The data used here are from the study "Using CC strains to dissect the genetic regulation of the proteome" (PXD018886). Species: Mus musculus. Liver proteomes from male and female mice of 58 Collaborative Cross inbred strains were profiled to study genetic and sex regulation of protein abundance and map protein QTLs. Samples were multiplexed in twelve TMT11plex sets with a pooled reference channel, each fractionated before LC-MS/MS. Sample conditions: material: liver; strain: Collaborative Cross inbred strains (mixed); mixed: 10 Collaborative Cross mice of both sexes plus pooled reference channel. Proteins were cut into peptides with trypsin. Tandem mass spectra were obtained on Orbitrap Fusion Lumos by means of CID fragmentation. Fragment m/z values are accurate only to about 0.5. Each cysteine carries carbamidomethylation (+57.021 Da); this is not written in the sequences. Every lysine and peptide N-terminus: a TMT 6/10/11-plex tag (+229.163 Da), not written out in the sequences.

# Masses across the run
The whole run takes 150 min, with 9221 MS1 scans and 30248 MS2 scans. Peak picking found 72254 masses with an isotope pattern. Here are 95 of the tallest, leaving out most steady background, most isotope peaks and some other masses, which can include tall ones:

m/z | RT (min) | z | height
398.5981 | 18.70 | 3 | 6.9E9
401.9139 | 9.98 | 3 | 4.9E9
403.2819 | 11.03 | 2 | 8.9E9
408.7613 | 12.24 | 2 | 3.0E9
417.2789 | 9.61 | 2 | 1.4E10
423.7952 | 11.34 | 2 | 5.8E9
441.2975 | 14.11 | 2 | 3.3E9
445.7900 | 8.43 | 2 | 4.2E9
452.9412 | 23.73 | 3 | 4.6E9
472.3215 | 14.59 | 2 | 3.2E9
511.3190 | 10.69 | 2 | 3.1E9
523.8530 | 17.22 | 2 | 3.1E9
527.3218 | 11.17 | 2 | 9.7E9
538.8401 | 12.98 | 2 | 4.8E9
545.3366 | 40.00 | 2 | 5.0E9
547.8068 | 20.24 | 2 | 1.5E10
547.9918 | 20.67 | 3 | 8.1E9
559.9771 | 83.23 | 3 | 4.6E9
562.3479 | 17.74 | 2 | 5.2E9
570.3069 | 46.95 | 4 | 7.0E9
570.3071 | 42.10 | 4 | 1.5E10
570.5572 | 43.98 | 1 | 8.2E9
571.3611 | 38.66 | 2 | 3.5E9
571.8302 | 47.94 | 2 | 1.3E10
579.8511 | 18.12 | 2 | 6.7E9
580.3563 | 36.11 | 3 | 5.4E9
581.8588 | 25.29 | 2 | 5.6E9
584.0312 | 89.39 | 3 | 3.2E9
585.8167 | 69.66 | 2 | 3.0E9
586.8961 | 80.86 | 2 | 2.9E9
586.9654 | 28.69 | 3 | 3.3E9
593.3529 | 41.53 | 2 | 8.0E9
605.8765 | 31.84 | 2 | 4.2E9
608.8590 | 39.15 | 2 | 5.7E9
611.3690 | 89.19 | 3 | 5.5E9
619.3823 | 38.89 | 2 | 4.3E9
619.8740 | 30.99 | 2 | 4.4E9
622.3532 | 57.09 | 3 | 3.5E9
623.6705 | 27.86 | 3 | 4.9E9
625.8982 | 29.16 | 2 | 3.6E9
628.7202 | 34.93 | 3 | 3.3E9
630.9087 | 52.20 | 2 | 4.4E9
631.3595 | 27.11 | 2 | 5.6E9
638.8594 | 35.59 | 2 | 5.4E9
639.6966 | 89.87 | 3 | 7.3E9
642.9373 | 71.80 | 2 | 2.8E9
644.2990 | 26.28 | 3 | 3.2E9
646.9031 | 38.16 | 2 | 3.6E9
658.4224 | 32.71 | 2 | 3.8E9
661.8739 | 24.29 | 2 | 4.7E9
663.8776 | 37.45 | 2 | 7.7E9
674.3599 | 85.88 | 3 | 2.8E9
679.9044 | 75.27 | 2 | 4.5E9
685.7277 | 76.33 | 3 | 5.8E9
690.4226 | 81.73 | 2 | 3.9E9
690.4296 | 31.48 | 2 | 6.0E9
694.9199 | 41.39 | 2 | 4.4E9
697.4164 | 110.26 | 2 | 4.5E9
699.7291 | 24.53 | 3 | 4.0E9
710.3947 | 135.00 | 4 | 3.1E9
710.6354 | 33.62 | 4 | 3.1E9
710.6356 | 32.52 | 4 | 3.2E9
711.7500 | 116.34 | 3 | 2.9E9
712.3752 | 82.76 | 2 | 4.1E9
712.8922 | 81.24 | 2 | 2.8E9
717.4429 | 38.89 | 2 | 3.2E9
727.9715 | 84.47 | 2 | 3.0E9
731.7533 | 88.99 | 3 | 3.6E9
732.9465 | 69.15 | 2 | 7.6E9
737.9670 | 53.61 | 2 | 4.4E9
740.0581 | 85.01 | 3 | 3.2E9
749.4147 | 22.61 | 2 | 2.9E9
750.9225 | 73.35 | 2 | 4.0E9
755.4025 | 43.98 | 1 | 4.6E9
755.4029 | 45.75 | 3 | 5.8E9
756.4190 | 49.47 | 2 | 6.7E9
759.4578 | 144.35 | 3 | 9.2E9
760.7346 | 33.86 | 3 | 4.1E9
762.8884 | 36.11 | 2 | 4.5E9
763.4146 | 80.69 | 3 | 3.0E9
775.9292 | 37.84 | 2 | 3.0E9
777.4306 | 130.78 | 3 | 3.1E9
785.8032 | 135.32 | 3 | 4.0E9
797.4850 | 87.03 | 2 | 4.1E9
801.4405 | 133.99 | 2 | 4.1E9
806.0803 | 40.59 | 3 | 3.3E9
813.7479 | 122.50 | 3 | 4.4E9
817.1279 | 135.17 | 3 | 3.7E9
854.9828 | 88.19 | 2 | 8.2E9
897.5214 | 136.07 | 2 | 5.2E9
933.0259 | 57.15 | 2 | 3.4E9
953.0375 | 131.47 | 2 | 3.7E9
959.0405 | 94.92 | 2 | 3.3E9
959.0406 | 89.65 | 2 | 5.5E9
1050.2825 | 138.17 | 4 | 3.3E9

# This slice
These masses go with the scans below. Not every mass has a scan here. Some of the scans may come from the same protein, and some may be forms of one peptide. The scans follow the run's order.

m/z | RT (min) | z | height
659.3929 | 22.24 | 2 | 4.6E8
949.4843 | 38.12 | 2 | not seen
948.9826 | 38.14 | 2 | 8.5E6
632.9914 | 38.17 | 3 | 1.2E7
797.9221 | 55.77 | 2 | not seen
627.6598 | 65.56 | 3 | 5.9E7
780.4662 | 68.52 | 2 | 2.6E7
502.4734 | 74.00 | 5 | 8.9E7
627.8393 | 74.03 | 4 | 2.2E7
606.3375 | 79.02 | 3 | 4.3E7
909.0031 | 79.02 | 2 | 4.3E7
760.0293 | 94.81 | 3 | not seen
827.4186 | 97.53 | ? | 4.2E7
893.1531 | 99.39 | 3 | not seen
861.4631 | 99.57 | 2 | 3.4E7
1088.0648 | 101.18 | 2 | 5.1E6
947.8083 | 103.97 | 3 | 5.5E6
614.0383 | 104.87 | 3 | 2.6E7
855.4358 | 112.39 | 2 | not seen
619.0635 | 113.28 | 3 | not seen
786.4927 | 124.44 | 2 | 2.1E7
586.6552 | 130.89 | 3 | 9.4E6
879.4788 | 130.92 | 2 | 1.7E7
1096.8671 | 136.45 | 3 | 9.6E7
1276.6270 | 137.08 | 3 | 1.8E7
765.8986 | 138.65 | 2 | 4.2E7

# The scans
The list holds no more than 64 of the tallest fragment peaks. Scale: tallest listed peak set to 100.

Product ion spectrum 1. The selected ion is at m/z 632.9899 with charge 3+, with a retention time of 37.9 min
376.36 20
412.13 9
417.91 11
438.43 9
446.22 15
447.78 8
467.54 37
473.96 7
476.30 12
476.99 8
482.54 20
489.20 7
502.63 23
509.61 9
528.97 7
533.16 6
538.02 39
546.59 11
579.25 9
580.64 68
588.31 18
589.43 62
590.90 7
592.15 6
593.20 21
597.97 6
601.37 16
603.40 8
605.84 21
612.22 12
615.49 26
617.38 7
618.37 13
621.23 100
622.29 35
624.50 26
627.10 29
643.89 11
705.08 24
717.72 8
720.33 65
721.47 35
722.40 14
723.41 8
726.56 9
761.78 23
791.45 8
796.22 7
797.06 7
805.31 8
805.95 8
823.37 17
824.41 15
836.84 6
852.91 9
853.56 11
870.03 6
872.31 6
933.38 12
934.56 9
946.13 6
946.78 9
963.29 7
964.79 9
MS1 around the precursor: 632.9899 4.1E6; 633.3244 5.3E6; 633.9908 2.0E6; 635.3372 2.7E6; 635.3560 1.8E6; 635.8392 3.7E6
What each peak is:
446.22: y4
593.20: y5
823.37: y7
412.13: y7^2
447.78: y8^2
476.30: y9^2
589.43: y11^2
720.33: b4
538.02: b8^2
588.31: b9^2
726.56: b11^2
579.25: b9-18^2
643.89: b10-18^2
852.91: b14-18^2
805.31: b13^2 or y7-18
627.10: parent-18^3
721.47: b4 13C
Peptide: FITEPEGATEM(+15.99)GTLR
Match probability: 0.99

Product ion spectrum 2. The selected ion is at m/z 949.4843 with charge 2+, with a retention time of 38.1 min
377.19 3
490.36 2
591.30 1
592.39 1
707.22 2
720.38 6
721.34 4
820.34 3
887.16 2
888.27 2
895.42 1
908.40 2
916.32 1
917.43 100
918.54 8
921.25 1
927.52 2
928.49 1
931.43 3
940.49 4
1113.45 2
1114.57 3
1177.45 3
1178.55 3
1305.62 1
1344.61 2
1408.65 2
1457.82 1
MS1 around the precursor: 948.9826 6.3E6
What each peak is:
1177.45: y11
377.19: b1
490.36: b2
591.30: b3
720.38: b4
721.34: b4 13C
Peptide: FITEPEGATEM(+15.99)GTLR via the M+1 peak
Match probability: 0.75

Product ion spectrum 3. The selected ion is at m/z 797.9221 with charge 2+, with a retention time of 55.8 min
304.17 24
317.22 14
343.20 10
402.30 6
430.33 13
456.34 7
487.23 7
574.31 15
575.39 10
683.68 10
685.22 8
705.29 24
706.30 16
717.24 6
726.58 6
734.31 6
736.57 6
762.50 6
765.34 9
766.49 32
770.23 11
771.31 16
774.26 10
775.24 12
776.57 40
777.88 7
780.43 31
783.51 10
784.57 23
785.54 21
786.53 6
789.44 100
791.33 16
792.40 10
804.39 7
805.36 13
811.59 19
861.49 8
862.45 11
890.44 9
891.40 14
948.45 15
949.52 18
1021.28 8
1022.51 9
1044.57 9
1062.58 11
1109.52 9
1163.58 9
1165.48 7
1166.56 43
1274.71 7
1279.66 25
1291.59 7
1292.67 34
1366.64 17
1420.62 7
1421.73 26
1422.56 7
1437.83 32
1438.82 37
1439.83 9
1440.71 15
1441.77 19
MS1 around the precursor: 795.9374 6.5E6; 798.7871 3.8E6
What each peak is:
304.17: y2
734.31: y6
791.33: y7
890.44: y8
1165.48: y11
317.22: b1
430.33: b2
487.23: b3
574.31: b4
705.29: b5
804.39: b6
861.49: b7
948.45: b8
1291.59: b11
1420.62: b12
717.24: y6-17
1274.71: b11-17
402.30: a2
792.40: y7 13C
Peptide: SLGSMVGSITEER
Match probability: 0.99

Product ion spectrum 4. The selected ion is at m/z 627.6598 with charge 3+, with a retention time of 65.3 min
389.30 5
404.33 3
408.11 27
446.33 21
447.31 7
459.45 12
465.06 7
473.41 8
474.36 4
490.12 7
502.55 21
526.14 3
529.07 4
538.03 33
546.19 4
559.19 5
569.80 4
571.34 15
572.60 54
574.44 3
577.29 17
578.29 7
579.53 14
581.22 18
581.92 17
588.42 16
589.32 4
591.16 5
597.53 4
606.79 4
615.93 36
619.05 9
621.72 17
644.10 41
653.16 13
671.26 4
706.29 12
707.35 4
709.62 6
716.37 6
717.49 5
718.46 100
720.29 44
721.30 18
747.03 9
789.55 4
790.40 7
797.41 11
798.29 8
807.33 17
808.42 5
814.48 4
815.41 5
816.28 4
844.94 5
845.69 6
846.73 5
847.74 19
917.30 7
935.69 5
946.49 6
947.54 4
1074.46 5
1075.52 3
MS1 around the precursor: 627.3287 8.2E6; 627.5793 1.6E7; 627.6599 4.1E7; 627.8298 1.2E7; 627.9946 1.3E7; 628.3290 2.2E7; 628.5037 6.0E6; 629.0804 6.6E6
Compared with scan 1, this peptide measures about 15.99 Da lighter. Shared peaks include scan 1's b4, b8^2, b9^2 and y4. Moved by the same mass, divided by the ion's charge: scan 1's b11^2 to 718.46, y5 to 577.29, y7 to 807.33, y7^2 to 404.33, y11^2 to 581.22.
What each peak is:
389.30: y3
446.33: y4
577.29: y5
706.29: y6
807.33: y7
404.33: y7^2
581.22: y11^2
720.29: b4
946.49: b6
502.55: b7^2
1074.46: b8
538.03: b8^2
588.42: b9^2
653.16: b10^2
718.46: b11^2
747.03: b12^2
797.41: b13^2
579.53: b9-18^2
644.10: b10-18^2
621.72: parent-18^3
447.31: y4 13C
578.29: y5 13C
707.35: y6 13C
721.30: b4 13C
808.42: y7 13C
947.54: b6 13C
1075.52: b8 13C
Peptide: FITEPEGATEMGTLR
Match probability: 0.99

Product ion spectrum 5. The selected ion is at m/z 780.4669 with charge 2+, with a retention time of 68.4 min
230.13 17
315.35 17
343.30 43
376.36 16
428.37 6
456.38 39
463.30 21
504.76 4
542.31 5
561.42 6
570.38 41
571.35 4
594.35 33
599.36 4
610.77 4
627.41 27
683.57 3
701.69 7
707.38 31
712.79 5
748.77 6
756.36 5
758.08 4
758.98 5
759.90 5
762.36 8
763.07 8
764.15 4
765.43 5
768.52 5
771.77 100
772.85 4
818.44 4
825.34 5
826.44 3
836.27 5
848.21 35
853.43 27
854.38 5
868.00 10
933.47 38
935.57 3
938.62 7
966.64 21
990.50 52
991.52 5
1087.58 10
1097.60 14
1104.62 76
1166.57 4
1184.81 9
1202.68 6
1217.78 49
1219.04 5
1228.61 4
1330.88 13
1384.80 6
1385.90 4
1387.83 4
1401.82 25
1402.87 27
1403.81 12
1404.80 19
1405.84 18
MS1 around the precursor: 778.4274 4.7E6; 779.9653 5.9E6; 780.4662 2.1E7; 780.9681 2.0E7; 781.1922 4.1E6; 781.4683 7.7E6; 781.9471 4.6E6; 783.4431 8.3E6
What each peak is:
376.36: y1
463.30: y2
594.35: y3
707.38: y4
933.47: y6
990.50: y7
1104.62: y8
1217.78: y9
343.30: b1
456.38: b2
570.38: b3
627.41: b4
853.43: b6
966.64: b7
1097.60: b8
1184.81: b9
818.44: y5-18
1087.58: y8-17
1166.57: b9-18
315.35: a1
428.37: a2
542.31: a3
599.36: a4
938.62: a7
771.77: parent-18^2
571.35: b3 13C
854.38: b6 13C
991.52: y7 13C
Peptide: LINGPEIMSK
Match probability: 0.99

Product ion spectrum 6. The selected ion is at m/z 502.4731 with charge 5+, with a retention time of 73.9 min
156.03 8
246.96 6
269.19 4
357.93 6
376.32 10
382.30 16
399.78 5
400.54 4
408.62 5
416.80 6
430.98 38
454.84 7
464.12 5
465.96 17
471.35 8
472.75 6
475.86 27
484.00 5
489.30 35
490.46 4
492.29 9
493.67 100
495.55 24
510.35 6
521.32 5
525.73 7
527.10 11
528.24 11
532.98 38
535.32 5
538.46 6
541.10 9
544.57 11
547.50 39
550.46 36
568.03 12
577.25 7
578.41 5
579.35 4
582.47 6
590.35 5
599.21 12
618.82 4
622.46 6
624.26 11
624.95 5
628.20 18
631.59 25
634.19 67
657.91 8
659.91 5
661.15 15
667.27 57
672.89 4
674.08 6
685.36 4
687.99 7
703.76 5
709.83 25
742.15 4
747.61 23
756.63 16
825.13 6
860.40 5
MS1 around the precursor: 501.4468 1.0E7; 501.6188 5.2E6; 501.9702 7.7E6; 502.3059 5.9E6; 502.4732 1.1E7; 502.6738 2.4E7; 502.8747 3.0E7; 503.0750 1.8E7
What each peak is:
156.03: y1
269.19: y2
382.30: y3
510.35: y4
860.40: y8
430.98: y8^2
568.03: y10^2
624.26: y11^2
659.91: y12^2
527.10: y14^3
599.21: y16^3
577.25: b3
465.96: b6^2
547.50: b7^2
631.59: b9^2
756.63: b11^2
825.13: b12^2
550.46: b12^3
634.19: b15^3
667.27: b16^3
709.83: b17^3
492.29: y4-18
747.61: b11-18^2 or b18^3
Peptide: LSFHTDYPALHHPPGVQLLH
Match probability: 0.99

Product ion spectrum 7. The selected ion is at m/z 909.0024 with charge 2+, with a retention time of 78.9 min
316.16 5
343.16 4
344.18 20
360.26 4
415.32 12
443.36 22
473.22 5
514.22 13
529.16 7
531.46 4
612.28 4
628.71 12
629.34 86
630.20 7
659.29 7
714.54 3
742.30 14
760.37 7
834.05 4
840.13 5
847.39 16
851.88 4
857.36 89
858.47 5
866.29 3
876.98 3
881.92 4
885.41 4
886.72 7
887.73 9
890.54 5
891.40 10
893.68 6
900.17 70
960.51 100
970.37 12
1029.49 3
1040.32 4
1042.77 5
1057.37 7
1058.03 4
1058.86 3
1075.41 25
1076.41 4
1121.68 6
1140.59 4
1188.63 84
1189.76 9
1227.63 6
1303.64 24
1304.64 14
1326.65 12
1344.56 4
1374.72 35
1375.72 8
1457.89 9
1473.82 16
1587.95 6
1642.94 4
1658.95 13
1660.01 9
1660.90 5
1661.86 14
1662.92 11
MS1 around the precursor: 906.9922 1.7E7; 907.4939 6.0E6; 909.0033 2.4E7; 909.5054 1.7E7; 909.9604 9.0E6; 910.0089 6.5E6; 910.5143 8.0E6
What each peak is:
360.26: y3
473.22: y4
659.29: y6
760.37: y7
847.39: y8
960.51: y9
1075.41: y10
1188.63: y11
1303.64: y12
1374.72: y13
1473.82: y14
344.18: b1
443.36: b2
514.22: b3
629.34: b4
742.30: b5
857.36: b6
970.37: b7
1344.56: b11
1457.89: b12
1642.94: b14
343.16: y3-17
612.28: b4-17
1140.59: b9-18
1227.63: b10-18
1326.65: b11-18
316.16: a1
714.54: a5
1029.49: a8
415.32: a2 or y8-18^2
900.17: parent-18^2
630.20: b4 13C
858.47: b6 13C
1076.41: y10 13C
1189.76: y11 13C
1304.64: y12 13C
1375.72: y13 13C
Peptide: NVADIDLSTSVLGQR
Match probability: 0.99

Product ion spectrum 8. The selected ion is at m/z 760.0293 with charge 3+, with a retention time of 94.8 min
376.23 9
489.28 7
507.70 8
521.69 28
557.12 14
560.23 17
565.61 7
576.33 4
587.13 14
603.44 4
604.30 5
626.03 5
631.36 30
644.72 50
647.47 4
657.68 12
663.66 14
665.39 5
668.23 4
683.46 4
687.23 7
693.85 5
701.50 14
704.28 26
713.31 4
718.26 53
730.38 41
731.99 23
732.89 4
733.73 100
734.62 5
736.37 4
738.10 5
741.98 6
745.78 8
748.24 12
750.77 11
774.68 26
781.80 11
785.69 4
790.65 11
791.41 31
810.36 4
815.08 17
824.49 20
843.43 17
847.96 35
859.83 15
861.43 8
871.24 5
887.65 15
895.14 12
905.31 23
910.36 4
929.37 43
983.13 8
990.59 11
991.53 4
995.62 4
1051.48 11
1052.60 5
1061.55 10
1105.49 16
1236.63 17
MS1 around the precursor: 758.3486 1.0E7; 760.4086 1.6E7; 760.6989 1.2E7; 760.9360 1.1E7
What each peak is:
489.28: y4
560.23: y5
631.36: y6
730.38: y7
843.43: y8
990.59: y9
1105.49: y10
1236.63: y11
687.23: y12^2
507.70: y13^3
861.43: y15^2
557.12: b3
905.31: b6
521.69: b7^2
587.13: b8^2
644.72: b9^2
718.26: b10^2
774.68: b11^2
824.49: b12^2
859.83: b13^2
895.14: b14^2
713.31: y7-17
991.53: y9 13C
Peptide: DDD(-18.01)SNFHMDFIVAASNLR
Match probability: 0.35
Could also be: D(-18.01)DDSNFHMDFIVAASNLR (confidence 0.25); DD(-18.01)DSNFHMDFIVAASNLR (confidence 0.25)
The site of the modification is ambiguous.

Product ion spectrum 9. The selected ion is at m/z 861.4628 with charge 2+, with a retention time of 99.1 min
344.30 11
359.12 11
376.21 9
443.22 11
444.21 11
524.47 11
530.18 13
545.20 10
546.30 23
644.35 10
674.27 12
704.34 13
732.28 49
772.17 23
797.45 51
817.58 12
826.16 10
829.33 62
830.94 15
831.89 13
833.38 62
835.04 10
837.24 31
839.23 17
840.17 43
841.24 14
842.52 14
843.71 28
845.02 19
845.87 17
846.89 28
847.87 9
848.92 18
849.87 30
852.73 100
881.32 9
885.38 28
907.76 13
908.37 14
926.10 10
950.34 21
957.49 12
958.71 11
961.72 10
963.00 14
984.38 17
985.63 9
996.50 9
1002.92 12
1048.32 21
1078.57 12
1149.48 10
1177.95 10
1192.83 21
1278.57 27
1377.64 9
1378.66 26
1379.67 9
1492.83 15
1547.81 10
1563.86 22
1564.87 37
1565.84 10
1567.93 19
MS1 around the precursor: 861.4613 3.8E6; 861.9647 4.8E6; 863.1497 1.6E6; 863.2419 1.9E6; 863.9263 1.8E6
What each peak is:
674.27: y6
837.24: y7
950.34: y8
1078.57: y9
1378.66: y11
344.30: b1
530.18: b2
644.35: b3
772.17: b4
885.38: b5
1048.32: b6
1149.48: b7
1278.57: b8
1377.64: b9
1547.81: b11
852.73: parent-18^2
1379.67: y11 13C
Peptide: NWNQLYTEVLGR
Match probability: 0.99

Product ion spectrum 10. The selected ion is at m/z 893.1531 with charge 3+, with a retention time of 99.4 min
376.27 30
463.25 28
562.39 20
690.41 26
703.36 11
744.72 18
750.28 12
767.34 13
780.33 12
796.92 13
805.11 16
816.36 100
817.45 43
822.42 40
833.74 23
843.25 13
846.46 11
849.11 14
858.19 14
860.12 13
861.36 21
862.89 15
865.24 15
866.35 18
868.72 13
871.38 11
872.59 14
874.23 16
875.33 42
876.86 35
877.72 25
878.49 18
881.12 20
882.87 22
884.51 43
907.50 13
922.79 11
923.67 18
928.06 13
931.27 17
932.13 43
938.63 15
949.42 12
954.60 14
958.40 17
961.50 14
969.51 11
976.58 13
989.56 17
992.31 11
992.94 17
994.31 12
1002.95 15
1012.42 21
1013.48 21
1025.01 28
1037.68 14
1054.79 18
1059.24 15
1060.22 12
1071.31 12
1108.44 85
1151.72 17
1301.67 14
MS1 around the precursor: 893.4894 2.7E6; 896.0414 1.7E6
What each peak is:
376.27: y1
463.25: y2
562.39: y3
690.41: y4
805.11: y12^2
882.87: y14^2
703.36: b4
816.36: b5
1108.44: b18^2
1037.68: y7 or y17^2
1151.72: y8 or b19^2
817.45: b5 13C
Peptide: QVM(+15.99)VIPVGPACENYALQVSK
Match probability: 0.99

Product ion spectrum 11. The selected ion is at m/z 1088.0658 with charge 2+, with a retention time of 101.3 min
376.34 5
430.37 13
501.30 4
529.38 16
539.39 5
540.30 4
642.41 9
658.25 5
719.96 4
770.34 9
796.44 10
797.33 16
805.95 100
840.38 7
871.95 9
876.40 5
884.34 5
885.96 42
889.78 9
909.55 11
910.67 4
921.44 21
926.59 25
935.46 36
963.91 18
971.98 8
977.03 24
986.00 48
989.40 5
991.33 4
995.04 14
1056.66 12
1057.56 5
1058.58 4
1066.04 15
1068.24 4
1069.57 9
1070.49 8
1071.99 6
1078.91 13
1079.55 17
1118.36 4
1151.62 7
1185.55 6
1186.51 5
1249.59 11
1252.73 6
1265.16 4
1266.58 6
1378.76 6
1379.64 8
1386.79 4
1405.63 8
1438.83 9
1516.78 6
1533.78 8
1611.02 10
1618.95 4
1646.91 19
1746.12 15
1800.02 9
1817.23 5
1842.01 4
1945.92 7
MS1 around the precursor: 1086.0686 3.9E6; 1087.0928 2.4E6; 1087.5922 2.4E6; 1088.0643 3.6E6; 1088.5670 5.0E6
What each peak is:
1249.59: y10
1405.63: y11
1533.78: y12
1646.91: y13
1746.12: y14
430.37: b2
529.38: b3
642.41: b4
770.34: b5
926.59: b6
1151.62: b8
1252.73: b9
1438.83: b10
719.96: b10^2
1611.02: b12
805.95: b12^2
885.96: b13^2
935.46: b14^2
986.00: b15^2
1516.78: y12-17
909.55: b6-17
501.30: a3
1078.91: parent-18^2
910.67: b6-17 13C
Peptide: SLVLQRPQTWGDCVTW
Match probability: 0.99

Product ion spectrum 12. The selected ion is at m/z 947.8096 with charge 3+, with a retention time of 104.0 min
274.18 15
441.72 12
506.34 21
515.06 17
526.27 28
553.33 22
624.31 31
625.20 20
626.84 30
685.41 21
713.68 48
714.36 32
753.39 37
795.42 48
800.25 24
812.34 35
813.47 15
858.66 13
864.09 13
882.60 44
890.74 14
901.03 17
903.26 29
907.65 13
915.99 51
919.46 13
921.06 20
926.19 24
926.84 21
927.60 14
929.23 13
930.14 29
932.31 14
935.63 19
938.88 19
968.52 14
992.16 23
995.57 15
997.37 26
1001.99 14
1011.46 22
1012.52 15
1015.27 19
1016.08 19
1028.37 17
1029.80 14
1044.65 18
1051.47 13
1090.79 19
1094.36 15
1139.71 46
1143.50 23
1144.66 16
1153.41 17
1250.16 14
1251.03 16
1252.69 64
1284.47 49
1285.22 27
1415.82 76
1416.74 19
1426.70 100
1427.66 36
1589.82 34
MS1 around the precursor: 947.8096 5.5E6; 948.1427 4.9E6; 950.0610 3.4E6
What each peak is:
274.18: y2
526.27: y4
1028.37: y9
515.06: y9^2
1143.50: y10
1426.70: y12
713.68: y12^2
1589.82: y13
795.42: y13^2
915.99: y15^2
1250.16: y21^2
553.33: b3
624.31: b4
753.39: b5
882.60: b6
1139.71: b8
1252.69: b9
626.84: b9^2
1415.82: b10
907.65: b13^2
1284.47: b20^2
1011.46: b7 or y9-17
1144.66: y10 13C
1416.74: b10 13C
1427.66: y12 13C
Peptide: LPIAEEEQIYPWDTCAAVHDVR
Match probability: 0.99

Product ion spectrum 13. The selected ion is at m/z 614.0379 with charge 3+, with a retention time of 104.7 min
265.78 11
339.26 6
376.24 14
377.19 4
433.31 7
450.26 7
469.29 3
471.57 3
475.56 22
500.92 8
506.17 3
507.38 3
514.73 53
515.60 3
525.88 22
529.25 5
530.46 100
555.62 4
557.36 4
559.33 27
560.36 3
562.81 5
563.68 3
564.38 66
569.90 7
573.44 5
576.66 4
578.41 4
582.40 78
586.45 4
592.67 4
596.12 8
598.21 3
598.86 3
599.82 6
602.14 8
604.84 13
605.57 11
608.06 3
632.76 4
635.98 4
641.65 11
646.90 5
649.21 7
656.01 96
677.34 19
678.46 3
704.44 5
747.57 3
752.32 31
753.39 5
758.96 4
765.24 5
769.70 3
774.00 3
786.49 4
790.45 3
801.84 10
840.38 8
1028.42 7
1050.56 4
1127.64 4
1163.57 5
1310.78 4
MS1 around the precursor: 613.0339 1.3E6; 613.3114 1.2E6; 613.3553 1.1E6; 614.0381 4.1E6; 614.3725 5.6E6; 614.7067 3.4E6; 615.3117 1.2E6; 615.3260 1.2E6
What each peak is:
376.24: y1
433.31: y2
530.46: y3
265.78: y3^2
677.34: y4
339.26: y4^2
790.45: y5
500.92: y7^2
641.65: y10^2
559.33: b3
840.38: b6
469.29: b7^2
1050.56: b8
525.88: b8^2
1163.57: b9
582.40: b9^2
1310.78: b10
656.01: b10^2
704.44: b11^2
377.19: y1 13C
560.36: b3 13C
678.46: y4 13C
Peptide: ESLPPSPLLFPGK
Match probability: 0.99

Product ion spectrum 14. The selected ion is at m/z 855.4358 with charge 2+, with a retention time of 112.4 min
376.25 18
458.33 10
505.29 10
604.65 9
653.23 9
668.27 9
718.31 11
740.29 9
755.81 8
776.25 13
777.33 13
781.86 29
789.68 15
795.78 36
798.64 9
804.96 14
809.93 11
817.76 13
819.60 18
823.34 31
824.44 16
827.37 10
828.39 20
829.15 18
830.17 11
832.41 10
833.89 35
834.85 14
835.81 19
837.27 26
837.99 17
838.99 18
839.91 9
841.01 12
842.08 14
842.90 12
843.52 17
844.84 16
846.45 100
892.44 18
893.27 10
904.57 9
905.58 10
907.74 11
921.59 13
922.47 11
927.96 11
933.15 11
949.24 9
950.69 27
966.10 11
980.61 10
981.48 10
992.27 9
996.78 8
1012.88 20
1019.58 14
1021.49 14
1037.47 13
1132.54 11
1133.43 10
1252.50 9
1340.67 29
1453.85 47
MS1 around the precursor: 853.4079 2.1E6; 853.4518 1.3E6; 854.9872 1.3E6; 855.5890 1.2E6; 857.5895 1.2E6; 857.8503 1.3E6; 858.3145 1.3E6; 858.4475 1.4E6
What each peak is:
1252.50: y11
458.33: b2
819.60: b5
950.69: b6
1037.47: b7
1340.67: b10
1453.85: b11
795.78: b12^2
1019.58: b7-18
846.45: parent-18^2
Peptide: LDFLTMSSTDLHT
Match probability: 0.99

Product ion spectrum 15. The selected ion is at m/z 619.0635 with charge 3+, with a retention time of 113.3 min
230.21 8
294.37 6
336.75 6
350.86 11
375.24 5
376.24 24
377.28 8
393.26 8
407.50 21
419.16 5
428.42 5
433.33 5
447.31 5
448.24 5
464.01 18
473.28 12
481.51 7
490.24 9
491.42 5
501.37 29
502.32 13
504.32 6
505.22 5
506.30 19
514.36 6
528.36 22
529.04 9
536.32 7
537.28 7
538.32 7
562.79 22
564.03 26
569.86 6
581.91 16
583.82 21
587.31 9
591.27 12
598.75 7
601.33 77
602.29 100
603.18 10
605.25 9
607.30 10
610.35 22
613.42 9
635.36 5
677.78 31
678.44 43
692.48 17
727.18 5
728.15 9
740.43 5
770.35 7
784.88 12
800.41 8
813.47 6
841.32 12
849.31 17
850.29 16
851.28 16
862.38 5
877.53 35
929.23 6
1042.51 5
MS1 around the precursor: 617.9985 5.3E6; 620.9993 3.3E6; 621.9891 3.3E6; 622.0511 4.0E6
What each peak is:
501.37: y4
800.41: y7
1042.51: y9
587.31: b1
294.37: b1^2
350.86: b2^2
813.47: b3
407.50: b3^2
464.01: b4^2
528.36: b5^2
564.03: b6^2
677.78: b8^2
784.88: b10^2
841.32: b11^2
613.42: parent-18^3
502.32: y4 13C
Peptide: KLLLEALDVNIR
Match probability: 0.99

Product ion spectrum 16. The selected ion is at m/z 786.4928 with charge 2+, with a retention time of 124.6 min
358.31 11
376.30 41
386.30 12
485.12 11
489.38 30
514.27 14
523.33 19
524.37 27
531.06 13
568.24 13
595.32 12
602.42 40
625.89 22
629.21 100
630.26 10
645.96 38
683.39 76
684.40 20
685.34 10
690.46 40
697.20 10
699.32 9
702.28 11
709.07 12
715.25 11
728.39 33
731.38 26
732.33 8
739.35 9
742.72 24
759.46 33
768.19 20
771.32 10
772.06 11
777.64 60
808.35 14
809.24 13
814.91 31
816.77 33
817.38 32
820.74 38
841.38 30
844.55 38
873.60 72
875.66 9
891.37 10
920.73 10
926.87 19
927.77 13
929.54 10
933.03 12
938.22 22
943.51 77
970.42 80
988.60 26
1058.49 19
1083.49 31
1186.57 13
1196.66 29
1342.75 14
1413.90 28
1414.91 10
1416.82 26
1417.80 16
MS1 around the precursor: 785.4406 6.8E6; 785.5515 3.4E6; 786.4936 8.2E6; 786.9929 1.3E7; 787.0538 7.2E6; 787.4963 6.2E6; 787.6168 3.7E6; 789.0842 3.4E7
What each peak is:
376.30: y1
489.38: y2
602.42: y3
731.38: y4
844.55: y5
943.51: y6
1058.49: y7
1186.57: y8
386.30: b2
514.27: b3
629.21: b4
728.39: b5
841.38: b6
970.42: b7
1083.49: b8
1196.66: b9
358.31: a2 or y1-18
777.64: parent-18^2
630.26: b4 13C
732.33: y4 13C
Peptide: GVQDVLEILK
Match probability: 0.99

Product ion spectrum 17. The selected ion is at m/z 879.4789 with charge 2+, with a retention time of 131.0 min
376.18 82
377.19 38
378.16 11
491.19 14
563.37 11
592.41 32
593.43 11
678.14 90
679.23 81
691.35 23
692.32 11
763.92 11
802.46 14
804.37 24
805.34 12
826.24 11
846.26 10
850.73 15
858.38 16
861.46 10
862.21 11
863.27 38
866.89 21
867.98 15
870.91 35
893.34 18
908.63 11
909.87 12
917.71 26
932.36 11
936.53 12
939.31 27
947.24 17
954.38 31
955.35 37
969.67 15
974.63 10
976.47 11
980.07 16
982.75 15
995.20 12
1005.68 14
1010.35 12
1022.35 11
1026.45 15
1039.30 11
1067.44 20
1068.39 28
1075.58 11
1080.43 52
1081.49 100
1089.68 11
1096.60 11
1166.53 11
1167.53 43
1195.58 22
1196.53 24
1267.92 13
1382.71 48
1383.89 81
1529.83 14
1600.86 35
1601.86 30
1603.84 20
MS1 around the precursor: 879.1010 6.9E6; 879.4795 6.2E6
What each peak is:
376.18: y1
491.19: y2
592.41: y3
691.35: y4
804.37: y5
1080.43: y7
1195.58: y8
563.37: b2
678.14: b3
954.38: b5
1067.44: b6
1166.53: b7
1382.71: b9
593.43: y3 13C
692.32: y4 13C
805.34: y5 13C
Peptide: FWDFELVTDK
Match probability: 0.99

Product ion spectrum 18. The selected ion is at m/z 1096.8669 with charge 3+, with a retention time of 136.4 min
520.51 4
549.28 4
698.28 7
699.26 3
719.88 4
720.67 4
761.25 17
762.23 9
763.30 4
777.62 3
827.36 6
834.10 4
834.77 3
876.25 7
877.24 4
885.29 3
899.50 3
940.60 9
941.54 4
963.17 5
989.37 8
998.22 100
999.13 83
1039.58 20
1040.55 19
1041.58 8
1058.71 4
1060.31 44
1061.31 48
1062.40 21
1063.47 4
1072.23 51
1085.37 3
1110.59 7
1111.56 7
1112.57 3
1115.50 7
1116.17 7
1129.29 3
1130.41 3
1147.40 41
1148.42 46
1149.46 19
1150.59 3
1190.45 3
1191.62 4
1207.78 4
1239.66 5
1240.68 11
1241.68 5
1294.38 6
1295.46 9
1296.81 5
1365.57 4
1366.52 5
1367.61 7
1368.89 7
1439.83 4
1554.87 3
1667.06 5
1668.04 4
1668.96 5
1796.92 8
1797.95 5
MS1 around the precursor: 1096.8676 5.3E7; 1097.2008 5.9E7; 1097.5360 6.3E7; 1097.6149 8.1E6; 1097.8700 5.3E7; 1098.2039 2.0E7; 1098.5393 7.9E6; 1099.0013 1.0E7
What each peak is:
549.28: y4
761.25: y6
876.25: y7
1060.31: y9
1147.40: y10
1294.38: y11
1365.57: y12
698.28: b4
827.36: b5
940.60: b6
1039.58: b7
1110.59: b8
1239.66: b9
1367.61: b10
834.10: b13^2
998.22: b16^2
699.26: b4 13C
762.23: y6 13C
877.24: y7 13C
941.54: b6 13C
Peptide: QQLVELVAEQADLEQAFSPSDPDCVDR
Match probability: 0.99

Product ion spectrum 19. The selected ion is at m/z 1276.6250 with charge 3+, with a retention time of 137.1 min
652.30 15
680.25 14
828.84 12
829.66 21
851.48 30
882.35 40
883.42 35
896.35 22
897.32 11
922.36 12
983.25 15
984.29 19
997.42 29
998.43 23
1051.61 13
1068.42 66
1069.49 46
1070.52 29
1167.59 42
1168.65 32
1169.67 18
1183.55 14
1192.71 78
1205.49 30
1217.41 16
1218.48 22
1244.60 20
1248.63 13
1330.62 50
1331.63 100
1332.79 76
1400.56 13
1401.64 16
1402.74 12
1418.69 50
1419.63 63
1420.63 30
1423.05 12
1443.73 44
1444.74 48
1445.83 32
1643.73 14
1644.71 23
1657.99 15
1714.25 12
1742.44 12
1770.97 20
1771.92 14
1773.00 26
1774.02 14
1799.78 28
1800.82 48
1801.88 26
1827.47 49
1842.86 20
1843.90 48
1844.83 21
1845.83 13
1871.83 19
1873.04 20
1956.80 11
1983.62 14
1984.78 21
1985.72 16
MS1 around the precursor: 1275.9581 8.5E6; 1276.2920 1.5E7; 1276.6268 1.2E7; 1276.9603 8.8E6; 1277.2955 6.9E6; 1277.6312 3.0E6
What each peak is:
652.30: y5
882.35: y7
997.42: y8
1068.42: y9
1167.59: y10
1330.62: y11
1443.73: y12
1657.99: y14
829.66: y14^2
1773.00: y15
1843.90: y16
922.36: y16^2
1956.80: y17
1205.49: y22^2
1248.63: y23^2
1423.05: y26^2
680.25: b4
896.35: b6
1217.41: b9
1331.63: b10
1418.69: b11
1643.73: b13
1799.78: b15
1192.71: b21^2
1714.25: b30^2
1400.56: b11-18
1401.64: b11-17
1183.55: b21-18^2
983.25: b7 or b17-18^2
897.32: b6 13C
998.43: y8 13C
1069.49: y9 13C
1168.65: y10 13C
1332.79: b10 13C
1402.74: b11-17 13C
1444.74: y12 13C
1774.02: y15 13C
1844.83: y16 13C
Peptide: DGMFSESSFNSPQGVAIADN(+0.98)VIYVADTENHLIR via the M+1 peak
Match probability: 0.40
Could also be: DGMFSESSFNSPQ(+0.98)GVAIADNVIYVADTENHLIR via the M+1 peak (confidence 0.30); DGMFSESSFN(+0.98)SPQGVAIADNVIYVADTENHLIR via the M+1 peak (confidence 0.10)

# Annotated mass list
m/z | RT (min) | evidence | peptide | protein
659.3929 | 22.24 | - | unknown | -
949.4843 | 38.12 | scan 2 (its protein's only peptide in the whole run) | FITEPEGATEM(+15.99)GTLR via the M+1 peak (uncertain) | Cgn, if the peptide is right (rests on one peptide)
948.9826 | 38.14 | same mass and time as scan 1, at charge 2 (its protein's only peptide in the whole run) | FITEPEGATEM(+15.99)GTLR | Cgn (rests on one peptide)
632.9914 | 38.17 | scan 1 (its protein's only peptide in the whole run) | FITEPEGATEM(+15.99)GTLR | Cgn (rests on one peptide)
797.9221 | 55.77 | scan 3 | SLGSMVGSITEER | Ugt2b34
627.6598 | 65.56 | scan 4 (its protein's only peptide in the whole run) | FITEPEGATEMGTLR | Cgn (rests on one peptide)
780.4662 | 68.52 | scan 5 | LINGPEIMSK | Vcp
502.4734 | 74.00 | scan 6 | LSFHTDYPALHHPPGVQLLH | Bbox1
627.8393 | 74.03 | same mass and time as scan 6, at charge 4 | LSFHTDYPALHHPPGVQLLH | Bbox1
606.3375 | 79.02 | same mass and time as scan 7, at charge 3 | NVADIDLSTSVLGQR | Hao1
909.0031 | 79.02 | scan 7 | NVADIDLSTSVLGQR | Hao1
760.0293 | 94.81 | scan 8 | DDD(-18.01)SNFHMDFIVAASNLR (site uncertain) | Uba1 (or a close relative)
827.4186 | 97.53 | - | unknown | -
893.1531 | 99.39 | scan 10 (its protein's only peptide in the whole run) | QVM(+15.99)VIPVGPACENYALQVSK | Tars3 (rests on one peptide)
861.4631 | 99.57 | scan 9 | NWNQLYTEVLGR | Ugt2b34
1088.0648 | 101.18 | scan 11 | SLVLQRPQTWGDCVTW | Uba1
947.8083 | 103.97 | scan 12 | LPIAEEEQIYPWDTCAAVHDVR | Ubr3
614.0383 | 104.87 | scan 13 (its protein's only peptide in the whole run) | ESLPPSPLLFPGK | Nhlrc2 (rests on one peptide)
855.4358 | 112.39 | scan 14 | LDFLTMSSTDLHT | Ugt2b34
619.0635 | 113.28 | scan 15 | KLLLEALDVNIR | Bbox1
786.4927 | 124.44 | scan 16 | GVQDVLEILK | Hao1
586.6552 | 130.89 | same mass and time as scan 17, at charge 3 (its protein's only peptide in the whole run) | FWDFELVTDK | Wdr3 (rests on one peptide)
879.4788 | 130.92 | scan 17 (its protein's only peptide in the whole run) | FWDFELVTDK | Wdr3 (rests on one peptide)
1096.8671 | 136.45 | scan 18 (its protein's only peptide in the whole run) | QQLVELVAEQADLEQAFSPSDPDCVDR | Api5 (rests on one peptide)
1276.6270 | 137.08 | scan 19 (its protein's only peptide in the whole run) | DGMFSESSFNSPQGVAIADN(+0.98)VIYVADTENHLIR via the M+1 peak (uncertain) | Nhlrc2 (rests on one peptide)
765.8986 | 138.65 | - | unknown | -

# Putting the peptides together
- Scans 3, 9 and 14: 3 peptides of UDP-glucuronosyltransferase (Ugt2b34, Q8K154). These scans cover residues 234-245, 311-323 and 418-430 of its 532 residues.
- Scans 6 and 15: 2 peptides of Gamma-butyrobetaine dioxygenase (Bbox1, Q924Y0). These scans cover residues 52-63 and 199-218 of its 387 residues.
- Scans 7 and 16: 2 peptides of 2-Hydroxyacid oxidase 1 (Hao1, Q9WU19). These scans cover residues 56-70 and 328-337 of its 370 residues.
- Scans 8 and 11: 2 peptides of Ubiquitin-like modifier-activating enzyme 1 (Uba1, Q02053). These scans cover residues 694-709 and 852-869 of its 1058 residues. 1 of the peptides could also come from a close relative.
- Scans 13 and 19: 2 peptides of NHL repeat-containing protein 2 (Nhlrc2, Q8BZW8). These scans cover residues 216-228 and 270-302 of its 725 residues.